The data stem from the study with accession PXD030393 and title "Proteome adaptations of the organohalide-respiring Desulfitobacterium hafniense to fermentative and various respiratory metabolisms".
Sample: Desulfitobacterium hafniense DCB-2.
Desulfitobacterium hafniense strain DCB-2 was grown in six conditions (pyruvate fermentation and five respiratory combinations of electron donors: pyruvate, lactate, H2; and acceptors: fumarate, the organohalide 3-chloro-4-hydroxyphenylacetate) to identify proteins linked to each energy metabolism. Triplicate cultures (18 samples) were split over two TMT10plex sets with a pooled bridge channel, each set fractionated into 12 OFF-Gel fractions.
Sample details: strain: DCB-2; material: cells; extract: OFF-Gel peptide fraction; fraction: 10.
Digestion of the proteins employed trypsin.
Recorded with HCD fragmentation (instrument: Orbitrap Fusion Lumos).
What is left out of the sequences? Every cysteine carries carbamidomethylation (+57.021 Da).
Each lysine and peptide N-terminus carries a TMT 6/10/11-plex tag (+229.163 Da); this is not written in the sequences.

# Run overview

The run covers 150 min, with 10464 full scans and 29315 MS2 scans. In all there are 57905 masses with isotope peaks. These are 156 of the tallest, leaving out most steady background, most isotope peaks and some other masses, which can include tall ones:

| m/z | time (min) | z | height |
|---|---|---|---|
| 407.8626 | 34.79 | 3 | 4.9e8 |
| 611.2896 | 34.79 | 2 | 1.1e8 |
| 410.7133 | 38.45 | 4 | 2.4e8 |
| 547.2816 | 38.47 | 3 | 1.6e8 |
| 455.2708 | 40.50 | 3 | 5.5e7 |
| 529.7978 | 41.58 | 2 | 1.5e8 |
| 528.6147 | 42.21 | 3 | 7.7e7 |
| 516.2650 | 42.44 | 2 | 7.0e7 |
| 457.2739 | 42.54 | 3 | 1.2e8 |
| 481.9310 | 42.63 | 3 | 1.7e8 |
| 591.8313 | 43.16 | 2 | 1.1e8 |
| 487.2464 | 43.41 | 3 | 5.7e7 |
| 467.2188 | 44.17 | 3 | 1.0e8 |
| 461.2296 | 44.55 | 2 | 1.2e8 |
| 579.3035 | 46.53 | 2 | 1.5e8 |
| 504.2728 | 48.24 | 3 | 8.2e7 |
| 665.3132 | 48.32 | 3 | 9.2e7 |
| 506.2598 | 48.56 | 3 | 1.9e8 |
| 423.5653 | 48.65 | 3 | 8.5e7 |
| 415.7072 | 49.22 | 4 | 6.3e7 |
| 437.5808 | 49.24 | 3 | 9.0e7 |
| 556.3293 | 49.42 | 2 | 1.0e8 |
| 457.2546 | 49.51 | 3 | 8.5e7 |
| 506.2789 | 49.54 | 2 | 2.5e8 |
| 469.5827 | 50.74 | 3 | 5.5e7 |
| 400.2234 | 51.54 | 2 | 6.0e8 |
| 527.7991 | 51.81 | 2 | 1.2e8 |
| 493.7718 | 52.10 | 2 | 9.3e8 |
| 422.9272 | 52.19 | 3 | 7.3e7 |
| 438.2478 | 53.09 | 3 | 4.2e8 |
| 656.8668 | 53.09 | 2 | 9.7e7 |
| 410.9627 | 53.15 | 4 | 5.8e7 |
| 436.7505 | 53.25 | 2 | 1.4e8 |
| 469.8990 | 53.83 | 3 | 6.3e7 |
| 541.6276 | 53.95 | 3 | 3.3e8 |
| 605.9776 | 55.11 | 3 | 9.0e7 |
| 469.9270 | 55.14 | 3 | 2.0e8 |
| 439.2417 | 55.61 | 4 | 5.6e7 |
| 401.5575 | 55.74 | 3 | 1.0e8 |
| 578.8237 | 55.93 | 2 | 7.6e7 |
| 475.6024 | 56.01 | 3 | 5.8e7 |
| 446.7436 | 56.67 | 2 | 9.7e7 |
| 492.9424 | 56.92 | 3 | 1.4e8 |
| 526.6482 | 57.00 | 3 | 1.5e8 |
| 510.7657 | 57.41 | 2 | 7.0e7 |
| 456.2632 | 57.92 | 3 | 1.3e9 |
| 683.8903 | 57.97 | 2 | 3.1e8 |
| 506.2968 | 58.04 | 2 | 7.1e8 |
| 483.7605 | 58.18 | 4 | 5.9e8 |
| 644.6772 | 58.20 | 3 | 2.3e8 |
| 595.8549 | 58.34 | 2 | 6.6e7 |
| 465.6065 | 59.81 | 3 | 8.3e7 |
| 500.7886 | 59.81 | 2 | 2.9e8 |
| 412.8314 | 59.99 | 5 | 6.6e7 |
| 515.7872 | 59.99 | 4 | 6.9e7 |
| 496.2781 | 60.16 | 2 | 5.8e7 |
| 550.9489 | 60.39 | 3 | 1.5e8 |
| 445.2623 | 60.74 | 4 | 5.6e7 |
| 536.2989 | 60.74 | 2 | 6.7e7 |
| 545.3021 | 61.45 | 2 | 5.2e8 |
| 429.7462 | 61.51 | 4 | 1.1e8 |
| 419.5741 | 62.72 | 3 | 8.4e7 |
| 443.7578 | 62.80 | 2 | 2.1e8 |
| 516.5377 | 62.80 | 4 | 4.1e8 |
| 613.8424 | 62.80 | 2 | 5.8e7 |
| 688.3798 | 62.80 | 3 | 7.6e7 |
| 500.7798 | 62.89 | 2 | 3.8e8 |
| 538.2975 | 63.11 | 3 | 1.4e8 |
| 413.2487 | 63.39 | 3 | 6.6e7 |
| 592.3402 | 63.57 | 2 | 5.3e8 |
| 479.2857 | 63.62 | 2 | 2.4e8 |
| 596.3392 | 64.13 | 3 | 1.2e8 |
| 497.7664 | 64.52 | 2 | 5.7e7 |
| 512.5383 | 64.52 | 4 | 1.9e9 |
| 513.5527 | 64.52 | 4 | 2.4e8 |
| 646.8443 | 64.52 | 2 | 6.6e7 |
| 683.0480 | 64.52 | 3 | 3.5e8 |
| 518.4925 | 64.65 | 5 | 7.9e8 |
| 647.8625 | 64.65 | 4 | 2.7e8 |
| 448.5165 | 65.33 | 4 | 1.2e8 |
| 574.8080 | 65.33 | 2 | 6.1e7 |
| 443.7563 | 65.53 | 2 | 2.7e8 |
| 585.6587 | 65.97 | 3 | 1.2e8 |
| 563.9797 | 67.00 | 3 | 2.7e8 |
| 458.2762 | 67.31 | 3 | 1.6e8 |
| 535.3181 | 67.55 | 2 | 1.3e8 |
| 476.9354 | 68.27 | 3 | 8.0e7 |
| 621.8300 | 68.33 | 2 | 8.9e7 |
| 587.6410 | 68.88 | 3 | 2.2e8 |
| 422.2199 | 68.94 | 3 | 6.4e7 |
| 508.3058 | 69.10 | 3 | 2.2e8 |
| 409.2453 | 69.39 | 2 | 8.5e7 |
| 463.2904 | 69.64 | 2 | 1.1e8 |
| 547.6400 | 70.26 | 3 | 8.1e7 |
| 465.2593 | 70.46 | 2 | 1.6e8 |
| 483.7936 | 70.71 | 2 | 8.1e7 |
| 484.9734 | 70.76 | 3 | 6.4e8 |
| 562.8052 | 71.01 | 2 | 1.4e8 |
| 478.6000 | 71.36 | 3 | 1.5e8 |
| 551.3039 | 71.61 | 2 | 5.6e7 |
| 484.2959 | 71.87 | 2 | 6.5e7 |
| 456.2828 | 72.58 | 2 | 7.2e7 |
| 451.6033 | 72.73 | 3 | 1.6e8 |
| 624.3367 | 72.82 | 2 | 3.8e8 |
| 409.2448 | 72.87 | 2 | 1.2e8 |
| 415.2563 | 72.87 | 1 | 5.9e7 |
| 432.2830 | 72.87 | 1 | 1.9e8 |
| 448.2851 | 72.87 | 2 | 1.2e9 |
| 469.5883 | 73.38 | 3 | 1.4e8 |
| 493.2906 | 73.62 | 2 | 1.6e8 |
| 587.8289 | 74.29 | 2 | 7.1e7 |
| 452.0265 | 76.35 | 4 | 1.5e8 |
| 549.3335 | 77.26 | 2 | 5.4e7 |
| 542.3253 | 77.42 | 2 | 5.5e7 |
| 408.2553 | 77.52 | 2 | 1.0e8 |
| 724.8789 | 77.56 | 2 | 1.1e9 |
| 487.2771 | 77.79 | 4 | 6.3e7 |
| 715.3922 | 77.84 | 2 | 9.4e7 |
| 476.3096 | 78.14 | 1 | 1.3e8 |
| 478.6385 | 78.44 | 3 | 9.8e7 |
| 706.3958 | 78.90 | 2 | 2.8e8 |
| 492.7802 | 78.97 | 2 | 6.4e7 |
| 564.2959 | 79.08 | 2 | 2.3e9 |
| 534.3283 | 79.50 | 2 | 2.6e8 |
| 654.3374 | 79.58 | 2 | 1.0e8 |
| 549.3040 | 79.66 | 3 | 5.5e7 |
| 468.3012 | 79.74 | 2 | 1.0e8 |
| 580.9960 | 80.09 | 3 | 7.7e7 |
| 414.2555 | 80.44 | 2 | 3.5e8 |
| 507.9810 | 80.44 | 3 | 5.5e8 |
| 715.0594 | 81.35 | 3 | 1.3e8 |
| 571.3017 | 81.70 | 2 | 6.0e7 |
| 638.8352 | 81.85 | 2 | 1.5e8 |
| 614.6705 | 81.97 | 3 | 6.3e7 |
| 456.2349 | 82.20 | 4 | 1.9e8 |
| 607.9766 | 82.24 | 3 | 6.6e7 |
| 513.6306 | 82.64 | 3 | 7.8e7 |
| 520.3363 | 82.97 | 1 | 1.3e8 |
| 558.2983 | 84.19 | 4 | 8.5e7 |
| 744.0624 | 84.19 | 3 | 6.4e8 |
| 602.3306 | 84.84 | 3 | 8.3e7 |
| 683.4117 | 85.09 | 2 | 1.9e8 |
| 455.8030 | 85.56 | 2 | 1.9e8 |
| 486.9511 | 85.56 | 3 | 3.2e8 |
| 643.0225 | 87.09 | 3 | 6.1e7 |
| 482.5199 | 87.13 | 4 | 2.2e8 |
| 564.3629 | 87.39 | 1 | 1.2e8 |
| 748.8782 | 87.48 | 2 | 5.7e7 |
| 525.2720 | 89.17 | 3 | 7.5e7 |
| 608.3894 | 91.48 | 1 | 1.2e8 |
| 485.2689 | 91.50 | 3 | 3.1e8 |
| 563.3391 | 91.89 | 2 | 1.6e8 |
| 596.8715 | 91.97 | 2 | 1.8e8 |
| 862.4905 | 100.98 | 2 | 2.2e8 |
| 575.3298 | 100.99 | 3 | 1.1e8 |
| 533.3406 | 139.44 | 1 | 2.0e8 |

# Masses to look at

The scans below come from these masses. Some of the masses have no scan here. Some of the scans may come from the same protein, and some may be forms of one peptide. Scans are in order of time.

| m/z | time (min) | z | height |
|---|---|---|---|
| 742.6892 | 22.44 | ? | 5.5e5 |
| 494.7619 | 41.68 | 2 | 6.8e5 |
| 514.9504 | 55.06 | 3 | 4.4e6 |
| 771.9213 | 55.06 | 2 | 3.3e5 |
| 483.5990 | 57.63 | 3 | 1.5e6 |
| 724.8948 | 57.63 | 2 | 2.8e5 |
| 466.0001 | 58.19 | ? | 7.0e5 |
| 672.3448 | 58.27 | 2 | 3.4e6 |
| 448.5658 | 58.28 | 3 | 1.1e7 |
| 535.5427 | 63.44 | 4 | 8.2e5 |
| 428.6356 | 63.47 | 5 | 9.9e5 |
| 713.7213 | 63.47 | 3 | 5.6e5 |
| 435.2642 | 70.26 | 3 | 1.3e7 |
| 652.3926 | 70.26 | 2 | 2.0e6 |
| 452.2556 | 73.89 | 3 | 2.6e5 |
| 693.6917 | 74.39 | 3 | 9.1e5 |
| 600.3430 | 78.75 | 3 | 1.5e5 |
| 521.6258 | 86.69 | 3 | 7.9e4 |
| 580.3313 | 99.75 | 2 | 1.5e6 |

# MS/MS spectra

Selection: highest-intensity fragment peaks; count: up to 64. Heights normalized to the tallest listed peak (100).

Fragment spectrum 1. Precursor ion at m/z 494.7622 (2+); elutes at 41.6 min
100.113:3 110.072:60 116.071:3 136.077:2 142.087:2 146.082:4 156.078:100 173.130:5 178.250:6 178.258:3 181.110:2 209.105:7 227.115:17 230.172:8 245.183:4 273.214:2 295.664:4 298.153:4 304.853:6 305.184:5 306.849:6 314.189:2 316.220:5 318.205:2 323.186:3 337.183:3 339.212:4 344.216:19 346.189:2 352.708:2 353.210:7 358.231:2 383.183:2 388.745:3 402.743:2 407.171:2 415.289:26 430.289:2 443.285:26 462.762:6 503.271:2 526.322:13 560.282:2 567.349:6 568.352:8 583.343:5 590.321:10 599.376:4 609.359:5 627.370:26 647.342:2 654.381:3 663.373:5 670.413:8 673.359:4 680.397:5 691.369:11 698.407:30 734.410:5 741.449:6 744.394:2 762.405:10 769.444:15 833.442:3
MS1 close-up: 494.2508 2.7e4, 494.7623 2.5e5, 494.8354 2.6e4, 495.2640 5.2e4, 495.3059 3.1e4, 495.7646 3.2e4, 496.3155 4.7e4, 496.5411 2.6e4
Fragment assignments: y1 +H = 156.078 | y2 +A = 227.115 | y3 +A = 298.153 | b1 +N = 344.216 | b2 +V = 443.285 | b3 +M[+15.9949] = 590.321 | b4 +T = 691.369 | b5 +A = 762.405 | b6 +A = 833.442 | y2-H2O = 209.105 | b3-CH4SO = 526.322 | b4-CH4SO = 627.370 | b4-H2O = 673.359 | b5-CH4SO = 698.407 | b5-H2O = 744.394 | b6-CH4SO = 769.444 | a1 = 316.220 | a2 = 415.289 | a4 = 663.373 | a5 = 734.410 | precursor-CH4SO^2 = 462.762 | immonium H = 110.072 | intact tag = 230.172
ID: NVM[+15.9949]TAAH 0.99

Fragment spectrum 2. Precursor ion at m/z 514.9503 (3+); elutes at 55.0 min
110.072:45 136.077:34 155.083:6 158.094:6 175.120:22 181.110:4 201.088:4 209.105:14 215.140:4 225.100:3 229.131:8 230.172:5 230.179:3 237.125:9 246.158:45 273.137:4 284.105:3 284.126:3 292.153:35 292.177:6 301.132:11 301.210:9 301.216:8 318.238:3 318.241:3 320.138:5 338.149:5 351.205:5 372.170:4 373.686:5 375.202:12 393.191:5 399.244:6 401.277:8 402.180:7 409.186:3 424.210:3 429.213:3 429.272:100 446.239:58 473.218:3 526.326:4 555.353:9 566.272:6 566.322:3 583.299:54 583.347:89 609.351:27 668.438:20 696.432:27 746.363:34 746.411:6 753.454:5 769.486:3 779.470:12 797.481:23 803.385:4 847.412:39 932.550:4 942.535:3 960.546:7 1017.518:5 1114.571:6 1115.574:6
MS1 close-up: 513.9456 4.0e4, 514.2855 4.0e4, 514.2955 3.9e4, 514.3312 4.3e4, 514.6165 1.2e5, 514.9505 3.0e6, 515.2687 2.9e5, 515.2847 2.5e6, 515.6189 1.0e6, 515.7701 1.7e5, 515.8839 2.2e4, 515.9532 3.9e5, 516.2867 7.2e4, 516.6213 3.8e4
Fragment assignments: y1 +R = 175.120 | y2 +A = 246.158 | y3 +E = 375.202 | y4 +A = 446.239 | y5 +H = 583.299 | y5^2 = 292.153 | y6 +Y = 746.363 | y6^2 = 373.686 | y7 +T = 847.412 | y7^2 = 424.210 | y9 +GI = 1017.518 | y10 +P = 1114.571 | b1 +A = 301.210 | b2 +Q = 429.272 | b3 +P = 526.326 | b4 +G = 583.347 | b5 +I = 696.432 | b6 +T = 797.481 | b7 +Y = 960.546 | y1-NH3 = 158.094 | y2-NH3 = 229.131 | y4-NH3 = 429.213 | y5-NH3 = 566.272 | b4-NH3 = 566.322 | b6-H2O = 779.470 | b7-H2O = 942.535 | a2 = 401.277 | a4 = 555.353 | a5 = 668.438 | a6 = 769.486 | a7 = 932.550 | internal PG = 155.083 | internal HA-CO = 181.110 | internal AE = 201.088 | internal HA = 209.105 | internal IT = 215.140 | internal YH-CO = 273.137 | internal YH = 301.132 | internal HAE-H2O = 320.138 | internal HAE = 338.149 | internal YHA = 372.170 | internal TYH = 402.180 | internal HAEA = 409.186 | internal TYHA = 473.218 | immonium H = 110.072 | immonium Y = 136.077 | intact tag = 230.172 | y10 13C = 1115.574
ID: AQPGITYHAEAR 0.99

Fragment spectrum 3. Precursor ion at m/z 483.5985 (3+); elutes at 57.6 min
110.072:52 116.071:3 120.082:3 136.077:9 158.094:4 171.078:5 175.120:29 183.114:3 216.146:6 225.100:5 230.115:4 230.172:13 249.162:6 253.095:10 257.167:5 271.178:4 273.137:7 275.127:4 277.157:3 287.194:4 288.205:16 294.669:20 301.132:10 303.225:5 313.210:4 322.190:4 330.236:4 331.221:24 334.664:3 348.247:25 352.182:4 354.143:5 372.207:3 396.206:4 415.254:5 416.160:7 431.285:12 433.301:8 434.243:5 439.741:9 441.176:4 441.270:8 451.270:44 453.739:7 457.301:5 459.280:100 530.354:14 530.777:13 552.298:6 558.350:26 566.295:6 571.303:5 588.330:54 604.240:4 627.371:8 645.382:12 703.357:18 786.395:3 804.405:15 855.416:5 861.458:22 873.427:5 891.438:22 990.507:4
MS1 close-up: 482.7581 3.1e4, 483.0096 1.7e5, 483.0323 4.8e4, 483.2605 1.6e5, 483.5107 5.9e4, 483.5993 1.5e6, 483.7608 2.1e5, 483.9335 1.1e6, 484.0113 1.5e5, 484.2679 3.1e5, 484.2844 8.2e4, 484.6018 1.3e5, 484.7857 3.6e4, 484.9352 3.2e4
Fragment assignments: y1 +R = 175.120 | y2 +L = 288.205 | y3 +Y = 451.270 | y4 +H = 588.330 | y4^2 = 294.669 | y5 +D = 703.357 | y5^2 = 352.182 | y6 +T = 804.405 | y7 +S = 891.438 | y8 +V = 990.507 | b1 +T = 331.221 | b2 +Q = 459.280 | b3 +V = 558.350 | b4 +S = 645.382 | b6 +TD = 861.458 | y1-NH3 = 158.094 | y2-NH3 = 271.178 | y3-NH3 = 434.243 | y4-NH3 = 571.303 | y6-H2O = 786.395 | y7-H2O = 873.427 | b2-H2O = 441.270 | b4-H2O = 627.371 | a1 = 303.225 | a2 = 431.285 | a3 = 530.354 | internal DH-CO = 225.100 | internal YL-CO = 249.162 | internal DH = 253.095 | internal HY-CO = 273.137 | internal YL = 277.157 | internal HY = 301.132 | internal TDH = 354.143 | internal DHY = 416.160 | internal STDH = 441.176 | immonium H = 110.072 | immonium Y = 136.077 | intact tag = 230.172
ID: TQVSTDHYLR 0.99

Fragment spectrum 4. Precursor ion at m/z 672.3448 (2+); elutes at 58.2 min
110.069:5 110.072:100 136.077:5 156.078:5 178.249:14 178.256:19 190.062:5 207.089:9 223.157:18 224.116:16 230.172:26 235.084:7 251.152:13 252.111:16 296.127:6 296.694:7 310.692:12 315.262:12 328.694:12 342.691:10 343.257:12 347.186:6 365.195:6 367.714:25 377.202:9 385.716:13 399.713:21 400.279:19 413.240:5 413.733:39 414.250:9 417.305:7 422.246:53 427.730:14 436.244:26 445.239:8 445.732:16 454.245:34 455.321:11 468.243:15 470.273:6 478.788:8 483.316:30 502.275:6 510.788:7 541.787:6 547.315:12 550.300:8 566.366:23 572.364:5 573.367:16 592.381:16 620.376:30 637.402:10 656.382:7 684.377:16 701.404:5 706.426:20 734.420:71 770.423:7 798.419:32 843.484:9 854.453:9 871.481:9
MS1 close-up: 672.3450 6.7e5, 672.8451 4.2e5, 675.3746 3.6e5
Fragment assignments: y2 +NY = 296.127 | b1 +L = 343.257 | b2 +G = 400.279 | b3 +M[+15.9949] = 547.315 | b4 +H = 684.377 | b4^2 = 342.691 | b5 +N = 798.419 | b5^2 = 399.713 | b6^2 +H = 468.243 | b3-CH4SO = 483.316 | b4-CH4SO = 620.376 | b5-CH4SO = 734.420 | b6-CH4SO = 871.481 | a1 = 315.262 | a4 = 656.382 | a5 = 770.423 | internal NHI = 365.195 | immonium H = 110.072 | immonium Y = 136.077 | intact tag = 230.172
ID: LGM[+15.9949]HNHINY 0.98

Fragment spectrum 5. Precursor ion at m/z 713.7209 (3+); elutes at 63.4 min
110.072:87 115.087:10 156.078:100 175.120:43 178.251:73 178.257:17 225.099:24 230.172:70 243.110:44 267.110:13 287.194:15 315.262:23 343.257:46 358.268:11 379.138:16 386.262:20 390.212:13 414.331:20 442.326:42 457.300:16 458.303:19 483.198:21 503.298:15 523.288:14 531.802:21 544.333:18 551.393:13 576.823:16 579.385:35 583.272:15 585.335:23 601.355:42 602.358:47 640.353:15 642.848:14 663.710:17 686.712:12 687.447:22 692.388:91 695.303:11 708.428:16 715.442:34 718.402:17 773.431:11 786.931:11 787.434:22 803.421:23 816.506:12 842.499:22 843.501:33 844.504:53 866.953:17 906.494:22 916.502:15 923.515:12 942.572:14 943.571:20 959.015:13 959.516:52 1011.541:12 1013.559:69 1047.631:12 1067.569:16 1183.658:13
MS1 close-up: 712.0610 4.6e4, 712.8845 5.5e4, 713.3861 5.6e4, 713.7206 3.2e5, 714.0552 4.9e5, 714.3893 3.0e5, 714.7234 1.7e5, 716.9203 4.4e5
Fragment assignments: y1 +R = 175.120 | y3 +SQ = 390.212 | y4 +L = 503.298 | y5 +H = 640.353 | y6 +Y = 803.421 | y7 +L = 916.502 | y8 +P = 1013.559 | y9^2 +R = 585.335 | y10^2 +D = 642.848 | b1 +L = 343.257 | b2 +V = 442.326 | b3 +H = 579.385 | b4 +E = 708.428 | y9-NH3^2 = 576.823 | b6-CH4SO = 906.494 | b12-NH3^2 = 866.953 | a1 = 315.262 | a2 = 414.331 | a3 = 551.393 | precursor-CH4SO^3 = 692.388 | immonium H = 110.072 | intact tag = 230.172
ID: LVHEM[+15.9949]DRPLYHLSQR 0.99

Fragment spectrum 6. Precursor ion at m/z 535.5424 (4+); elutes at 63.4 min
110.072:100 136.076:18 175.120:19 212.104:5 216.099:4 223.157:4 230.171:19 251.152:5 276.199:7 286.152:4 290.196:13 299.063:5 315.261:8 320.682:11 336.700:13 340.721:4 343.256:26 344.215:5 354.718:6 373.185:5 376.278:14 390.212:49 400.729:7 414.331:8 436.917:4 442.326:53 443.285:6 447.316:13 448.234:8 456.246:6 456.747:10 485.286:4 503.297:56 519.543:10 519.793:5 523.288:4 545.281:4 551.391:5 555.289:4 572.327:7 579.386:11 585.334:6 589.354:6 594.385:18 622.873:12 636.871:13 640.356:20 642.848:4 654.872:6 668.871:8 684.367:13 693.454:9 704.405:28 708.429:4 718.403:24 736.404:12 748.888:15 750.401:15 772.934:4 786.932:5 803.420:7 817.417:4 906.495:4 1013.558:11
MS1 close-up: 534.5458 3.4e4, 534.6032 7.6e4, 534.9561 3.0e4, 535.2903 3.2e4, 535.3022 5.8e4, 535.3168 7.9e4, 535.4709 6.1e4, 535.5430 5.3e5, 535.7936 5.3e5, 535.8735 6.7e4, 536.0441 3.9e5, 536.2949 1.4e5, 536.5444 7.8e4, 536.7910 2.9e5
Same neutral mass as scan 5, in a different charge state and at about the same time. Recurring here: that scan's y1, y3, y4, y5, y6, y8, y9^2 and y10^2.
Fragment assignments: y1 +R = 175.120 | y3 +SQ = 390.212 | y4 +L = 503.297 | y5 +H = 640.356 | y5^2 = 320.682 | y6 +Y = 803.420 | y8 +PL = 1013.558 | y9^2 +R = 585.334 | y10^2 +D = 642.848 | b1 +L = 343.256 | b2 +V = 442.326 | b3 +H = 579.386 | b3^2 = 290.196 | b4 +E = 708.429 | b4^2 = 354.718 | b9^2 = 668.871 | b10^2 +Y = 750.401 | y2-NH3 = 286.152 | y3-NH3 = 373.185 | y4-H2O = 485.286 | b6-CH4SO = 906.495 | b7-NH3^2 = 555.289 | a1 = 315.261 | a2 = 414.331 | a3 = 551.391 | precursor-CH4SO^4 = 519.543 | internal SQ = 216.099 | internal HL-CO = 223.157 | internal HL = 251.152 | immonium H = 110.072 | immonium Y = 136.076 | intact tag = 230.171 | precursor-CH4SO^4 13C = 519.793
ID: LVHEM[+15.9949]DRPLYHLSQR 0.99

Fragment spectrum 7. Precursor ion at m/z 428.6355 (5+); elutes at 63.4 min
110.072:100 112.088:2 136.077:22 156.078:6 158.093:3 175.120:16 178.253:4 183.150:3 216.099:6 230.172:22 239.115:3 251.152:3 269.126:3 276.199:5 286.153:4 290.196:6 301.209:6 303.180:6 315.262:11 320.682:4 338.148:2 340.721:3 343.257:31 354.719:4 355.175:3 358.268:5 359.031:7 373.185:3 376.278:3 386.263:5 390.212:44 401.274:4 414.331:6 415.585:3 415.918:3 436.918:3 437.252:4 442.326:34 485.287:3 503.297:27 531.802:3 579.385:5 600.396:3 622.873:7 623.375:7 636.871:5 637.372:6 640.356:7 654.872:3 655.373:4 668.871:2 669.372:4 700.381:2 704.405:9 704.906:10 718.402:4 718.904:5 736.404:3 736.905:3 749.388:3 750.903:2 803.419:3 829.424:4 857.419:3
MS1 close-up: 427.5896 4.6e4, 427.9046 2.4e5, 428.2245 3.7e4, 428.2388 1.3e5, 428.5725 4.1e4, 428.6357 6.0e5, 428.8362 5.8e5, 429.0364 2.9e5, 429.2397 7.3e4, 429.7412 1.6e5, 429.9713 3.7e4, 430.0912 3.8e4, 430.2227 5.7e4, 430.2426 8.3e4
The same neutral mass as scan 5, at another charge and at about the same time. Shared peaks include scan 5's b1, b2, b3, y1, y3, y4, y5 and y6.
Fragment assignments: y1 +R = 175.120 | y2 +Q = 303.180 | y3 +S = 390.212 | y4 +L = 503.297 | y5 +H = 640.356 | y5^2 = 320.682 | y6 +Y = 803.419 | b1 +L = 343.257 | b2 +V = 442.326 | b3 +H = 579.385 | b3^2 = 290.196 | b4^2 +E = 354.719 | b9^2 = 668.871 | y1-NH3 = 158.093 | y2-NH3 = 286.153 | y3-NH3 = 373.185 | y4-H2O = 485.287 | a1 = 315.262 | a2 = 414.331 | internal SQ = 216.099 | internal HL = 251.152 | immonium H = 110.072 | immonium R-NH3 = 112.088 | immonium Y = 136.077 | intact tag = 230.172
ID: LVHEM[+15.9949]DRPLYHLSQR 0.99

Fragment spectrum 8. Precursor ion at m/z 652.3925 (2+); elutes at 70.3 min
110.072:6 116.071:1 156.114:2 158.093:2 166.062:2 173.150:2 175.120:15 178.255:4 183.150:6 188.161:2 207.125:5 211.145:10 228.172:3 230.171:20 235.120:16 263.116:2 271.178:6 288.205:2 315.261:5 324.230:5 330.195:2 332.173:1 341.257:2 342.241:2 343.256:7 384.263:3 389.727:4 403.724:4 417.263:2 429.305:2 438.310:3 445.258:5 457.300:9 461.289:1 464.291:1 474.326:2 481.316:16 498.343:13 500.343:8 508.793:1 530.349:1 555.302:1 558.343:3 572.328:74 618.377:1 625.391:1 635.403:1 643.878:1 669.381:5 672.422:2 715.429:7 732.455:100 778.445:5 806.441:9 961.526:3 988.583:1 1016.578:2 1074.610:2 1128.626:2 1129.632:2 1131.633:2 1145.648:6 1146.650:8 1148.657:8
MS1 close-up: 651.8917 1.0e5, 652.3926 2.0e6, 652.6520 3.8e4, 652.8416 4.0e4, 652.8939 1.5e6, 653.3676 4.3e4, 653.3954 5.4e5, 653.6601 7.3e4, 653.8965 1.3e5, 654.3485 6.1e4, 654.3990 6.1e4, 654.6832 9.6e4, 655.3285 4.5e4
Fragment assignments: y1 +R = 175.120 | y2 +L = 288.205 | y4 +PL = 498.343 | y5 +H = 635.403 | y6 +P = 732.455 | y8 +ND = 961.526 | b1 +L = 343.256 | b2 +N = 457.300 | b3 +D = 572.328 | b4 +P = 669.381 | b5 +H = 806.441 | b5^2 = 403.724 | b7 +PL = 1016.578 | b7^2 = 508.793 | y1-NH3 = 158.093 | y2-NH3 = 271.178 | y3-NH3 = 384.263 | y4-NH3 = 481.316 | y5-NH3 = 618.377 | y6-NH3 = 715.429 | b3-NH3 = 555.302 | a1 = 315.261 | a2 = 429.305 | a5 = 778.445 | a7 = 988.583 | precursor-NH3^2 = 643.878 | internal PL-CO = 183.150 | internal PH-CO = 207.125 | internal PL = 211.145 | internal PH = 235.120 | internal PLL = 324.230 | internal PHP = 332.173 | internal PHPL = 445.258 | internal HPLL = 461.289 | internal PHPLL = 558.343 | immonium H = 110.072 | intact tag = 230.171
ID: LNDPHPLLR 0.99

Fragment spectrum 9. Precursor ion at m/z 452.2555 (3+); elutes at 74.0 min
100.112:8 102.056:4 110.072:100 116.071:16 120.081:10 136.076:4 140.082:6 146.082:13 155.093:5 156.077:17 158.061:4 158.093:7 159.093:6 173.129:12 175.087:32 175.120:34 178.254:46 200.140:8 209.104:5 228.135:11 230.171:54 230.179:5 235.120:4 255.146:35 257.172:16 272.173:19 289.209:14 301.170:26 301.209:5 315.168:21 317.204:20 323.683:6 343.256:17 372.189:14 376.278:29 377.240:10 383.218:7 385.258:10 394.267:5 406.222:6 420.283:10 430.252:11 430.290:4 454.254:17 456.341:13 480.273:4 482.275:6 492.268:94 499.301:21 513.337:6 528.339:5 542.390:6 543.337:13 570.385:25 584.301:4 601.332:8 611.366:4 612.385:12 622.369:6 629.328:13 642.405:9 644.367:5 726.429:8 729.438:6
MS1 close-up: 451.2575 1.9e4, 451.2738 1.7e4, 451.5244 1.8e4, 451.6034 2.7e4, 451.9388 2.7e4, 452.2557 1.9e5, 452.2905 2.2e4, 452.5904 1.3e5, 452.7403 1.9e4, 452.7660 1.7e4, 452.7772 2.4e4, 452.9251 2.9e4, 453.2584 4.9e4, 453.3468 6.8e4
Fragment assignments: y1 +R = 175.120 | y2 +P = 272.173 | y3 +L = 385.258 | y4 +N = 499.301 | y5 +I = 612.385 | y6 +N = 726.429 | b1 +F = 377.240 | b2 +D = 492.268 | b3 +H = 629.328 | b3^2 = 315.168 | b4^2 +N = 372.189 | y1-NH3 = 158.093 | y2-NH3 = 255.146 | y4-NH3 = 482.275 | a3 = 601.332 | internal NI-CO = 200.140 | internal NI = 228.135 | immonium H = 110.072 | immonium F = 120.081 | intact tag = 230.171
ID: FDHNINLPR 0.99

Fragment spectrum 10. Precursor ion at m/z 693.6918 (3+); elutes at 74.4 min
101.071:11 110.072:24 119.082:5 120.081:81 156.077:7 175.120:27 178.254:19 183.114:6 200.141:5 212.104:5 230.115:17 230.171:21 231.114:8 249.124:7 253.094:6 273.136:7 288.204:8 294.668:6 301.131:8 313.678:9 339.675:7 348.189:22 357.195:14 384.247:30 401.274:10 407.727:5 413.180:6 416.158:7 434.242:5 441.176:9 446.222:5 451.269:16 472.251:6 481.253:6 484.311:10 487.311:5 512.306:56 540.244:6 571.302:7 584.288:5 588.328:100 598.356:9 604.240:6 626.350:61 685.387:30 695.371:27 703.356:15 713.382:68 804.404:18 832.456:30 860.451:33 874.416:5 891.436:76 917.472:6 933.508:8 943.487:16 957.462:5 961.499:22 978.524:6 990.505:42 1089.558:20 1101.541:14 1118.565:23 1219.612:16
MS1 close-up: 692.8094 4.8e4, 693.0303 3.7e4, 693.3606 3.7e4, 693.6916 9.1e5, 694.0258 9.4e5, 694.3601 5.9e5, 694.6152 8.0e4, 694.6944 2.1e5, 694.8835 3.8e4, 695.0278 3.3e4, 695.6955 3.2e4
Relative to scan 3, this peptide measures about 630.28 Da heavier. Recurring here: scan 3's y2, y3, y4, y4^2, y5, y6, y7 and y8. Shifted by that mass: that scan's b1 to 961.499 (b7 here), b2 to 1089.558 (b8 here).
Fragment assignments: y1 +R = 175.120 | y2 +L = 288.204 | y3 +Y = 451.269 | y4 +H = 588.328 | y4^2 = 294.668 | y5 +D = 703.356 | y6 +T = 804.404 | y7 +S = 891.436 | y7^2 = 446.222 | y8 +V = 990.505 | y9 +Q = 1118.565 | y10 +T = 1219.612 | b2 +PG = 384.247 | b3 +Q = 512.306 | b4 +N = 626.350 | b5 +S = 713.382 | b6 +F = 860.451 | b7 +T = 961.499 | b8 +Q = 1089.558 | y3-NH3 = 434.242 | y4-NH3 = 571.302 | y7-NH3 = 874.416 | y9-NH3 = 1101.541 | b5-H2O = 695.371 | b7-H2O = 943.487 | a3 = 484.311 | a4 = 598.356 | a5 = 685.387 | a6 = 832.456 | a7 = 933.508 | internal TQ-H2O = 212.104 | internal TQ = 230.115 | internal FT-H2O = 231.114 | internal FT = 249.124 | internal DH = 253.094 | internal HY-CO = 273.136 | internal HY = 301.131 | internal DHY = 416.158 | internal STDH = 441.176 | immonium Q = 101.071 | immonium H = 110.072 | immonium F = 120.081 | intact tag = 230.171
ID: PGQNSFTQVSTDHYLR 0.99

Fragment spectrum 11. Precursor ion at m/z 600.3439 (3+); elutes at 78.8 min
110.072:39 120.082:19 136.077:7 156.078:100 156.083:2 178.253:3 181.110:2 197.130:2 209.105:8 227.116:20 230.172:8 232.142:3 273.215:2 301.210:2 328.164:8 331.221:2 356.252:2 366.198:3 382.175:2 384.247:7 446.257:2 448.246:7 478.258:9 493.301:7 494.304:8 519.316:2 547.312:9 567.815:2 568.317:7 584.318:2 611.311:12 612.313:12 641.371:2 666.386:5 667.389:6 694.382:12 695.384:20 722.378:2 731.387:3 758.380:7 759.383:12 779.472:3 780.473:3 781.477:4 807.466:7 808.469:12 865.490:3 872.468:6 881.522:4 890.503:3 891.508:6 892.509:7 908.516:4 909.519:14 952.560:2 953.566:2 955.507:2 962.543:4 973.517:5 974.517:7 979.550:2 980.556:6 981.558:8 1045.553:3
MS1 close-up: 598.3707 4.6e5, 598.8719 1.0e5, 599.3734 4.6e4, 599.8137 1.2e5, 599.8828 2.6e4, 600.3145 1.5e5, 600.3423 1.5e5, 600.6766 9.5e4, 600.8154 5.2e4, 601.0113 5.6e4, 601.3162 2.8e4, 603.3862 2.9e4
Fragment assignments: y2 +GR = 232.142 | y9 = 981.558 | b6 = 955.507 | b6^2 = 478.258 | immonium H = 110.072 | immonium Y = 136.077 | intact tag = 230.172
ID: VYQPTHGTILLDGR 0.60; something else 0.40

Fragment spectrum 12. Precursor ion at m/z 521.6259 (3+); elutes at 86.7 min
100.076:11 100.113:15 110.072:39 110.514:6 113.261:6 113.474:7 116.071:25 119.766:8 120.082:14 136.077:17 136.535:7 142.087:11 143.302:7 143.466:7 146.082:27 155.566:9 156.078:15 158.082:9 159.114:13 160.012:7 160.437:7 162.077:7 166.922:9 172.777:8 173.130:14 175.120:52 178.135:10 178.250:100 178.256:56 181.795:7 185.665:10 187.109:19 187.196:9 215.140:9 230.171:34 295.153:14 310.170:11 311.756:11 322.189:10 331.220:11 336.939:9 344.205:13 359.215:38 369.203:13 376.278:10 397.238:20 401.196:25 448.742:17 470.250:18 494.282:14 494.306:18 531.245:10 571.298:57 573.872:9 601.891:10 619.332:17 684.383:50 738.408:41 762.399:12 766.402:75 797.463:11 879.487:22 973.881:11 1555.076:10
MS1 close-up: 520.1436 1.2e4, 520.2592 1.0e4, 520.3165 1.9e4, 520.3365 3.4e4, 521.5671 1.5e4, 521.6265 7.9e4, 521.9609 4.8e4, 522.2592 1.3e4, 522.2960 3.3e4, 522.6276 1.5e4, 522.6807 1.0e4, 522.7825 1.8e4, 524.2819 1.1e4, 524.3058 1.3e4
Fragment assignments: y1 +R = 175.120 | y3 +GH = 369.203 | y4 +T = 470.250 | y5 +T = 571.298 | y6 +L = 684.383 | y7 +I = 797.463 | b1 +E = 359.215 | b3 +YP = 619.332 | b4 +F = 766.402 | b5 +I = 879.487 | y2-NH3 = 295.153 | a1 = 331.220 | a2 = 494.282 | a4 = 738.408 | immonium H = 110.072 | immonium F = 120.082 | immonium Y = 136.077 | intact tag = 230.171
ID: EYPFILTTGHR 0.99

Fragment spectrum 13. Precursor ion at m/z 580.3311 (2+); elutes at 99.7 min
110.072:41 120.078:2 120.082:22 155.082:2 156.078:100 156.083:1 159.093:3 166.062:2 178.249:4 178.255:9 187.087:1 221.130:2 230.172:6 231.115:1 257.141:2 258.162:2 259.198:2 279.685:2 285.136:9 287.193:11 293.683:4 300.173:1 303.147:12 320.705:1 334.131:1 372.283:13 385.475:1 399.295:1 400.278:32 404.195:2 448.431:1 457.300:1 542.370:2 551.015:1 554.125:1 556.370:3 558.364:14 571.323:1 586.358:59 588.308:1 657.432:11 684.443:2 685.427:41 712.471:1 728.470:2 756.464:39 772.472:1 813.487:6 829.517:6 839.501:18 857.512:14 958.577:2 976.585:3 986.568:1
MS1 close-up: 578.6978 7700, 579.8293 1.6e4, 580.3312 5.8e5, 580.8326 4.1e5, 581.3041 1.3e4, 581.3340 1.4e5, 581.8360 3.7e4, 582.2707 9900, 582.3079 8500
Fragment assignments: y1 +H = 156.078 | y2 +F = 303.147 | y3 +T = 404.195 | b1 +G = 287.193 | b2 +L = 400.278 | b3 +W = 586.358 | b4 +V = 685.427 | b5 +A = 756.464 | b6 +T = 857.512 | y2-H2O = 285.136 | b6-H2O = 839.501 | b7-H2O = 986.568 | a1 = 259.198 | a2 = 372.283 | a3 = 558.364 | a4 = 657.432 | a5 = 728.470 | a6 = 829.517 | precursor-H2O^2 = 571.323 | internal LW = 300.173 | immonium H = 110.072 | immonium F = 120.082 | immonium W = 159.093 | intact tag = 230.172
ID: GLWVATFH 0.99

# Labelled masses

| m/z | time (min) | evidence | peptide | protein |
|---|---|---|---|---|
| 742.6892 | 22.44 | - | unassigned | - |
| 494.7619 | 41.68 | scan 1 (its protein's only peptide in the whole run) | NVM[+15.9949]TAAH | Penicillin-binding protein 1A (B8G0N4) (rests on one peptide) |
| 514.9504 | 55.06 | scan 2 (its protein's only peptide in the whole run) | AQPGITYHAEAR | 60 kDa chaperonin (B8FVZ4) (rests on one peptide) |
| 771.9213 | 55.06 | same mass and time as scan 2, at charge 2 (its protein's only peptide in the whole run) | AQPGITYHAEAR | 60 kDa chaperonin (B8FVZ4) (rests on one peptide) |
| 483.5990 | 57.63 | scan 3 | TQVSTDHYLR | Dockerin type 1 (B8FTA4) |
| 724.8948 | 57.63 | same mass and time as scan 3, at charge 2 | TQVSTDHYLR | Dockerin type 1 (B8FTA4) |
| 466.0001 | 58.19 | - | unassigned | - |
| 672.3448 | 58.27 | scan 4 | LGM[+15.9949]HNHINY | ABC transporter related (B8G0I1) |
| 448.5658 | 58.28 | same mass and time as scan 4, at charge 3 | LGM[+15.9949]HNHINY | ABC transporter related (B8G0I1) |
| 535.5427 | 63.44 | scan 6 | LVHEM[+15.9949]DRPLYHLSQR | DSY1630 |
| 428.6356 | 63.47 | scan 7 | LVHEM[+15.9949]DRPLYHLSQR | DSY1630 |
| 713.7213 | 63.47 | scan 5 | LVHEM[+15.9949]DRPLYHLSQR | DSY1630 |
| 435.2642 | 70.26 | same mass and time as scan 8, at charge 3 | LNDPHPLLR | DSY1630 |
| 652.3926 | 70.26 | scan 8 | LNDPHPLLR | DSY1630 |
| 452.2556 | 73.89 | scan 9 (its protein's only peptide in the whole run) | FDHNINLPR | Uncharacterized protein (B8FZG5) (rests on one peptide) |
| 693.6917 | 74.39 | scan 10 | PGQNSFTQVSTDHYLR | Dockerin type 1 (B8FTA4) |
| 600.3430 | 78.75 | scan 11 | VYQPTHGTILLDGR (uncertain) | ABC transporter related (B8G0I1), if the peptide is right |
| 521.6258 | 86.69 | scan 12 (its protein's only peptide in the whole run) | EYPFILTTGHR | Molybdopterin oxidoreductase (B8FUC5) (rests on one peptide) |
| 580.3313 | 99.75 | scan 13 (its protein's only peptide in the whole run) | GLWVATFH | ATP-dependent DNA helicase (B8FP41) (rests on one peptide) |

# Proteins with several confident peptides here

- Scans 3 and 10: 2 peptides of Dockerin type 1 (Dhaf_2307, B8FTA4). These scans cover residues 447-462 of its 644 residues.
- Scans 5, 6, 7 and 8: 2 peptides of UPF0182 protein DSY1630 (DSY1630, Q24X23). These scans cover residues 88-102 and 366-374 of its 960 residues.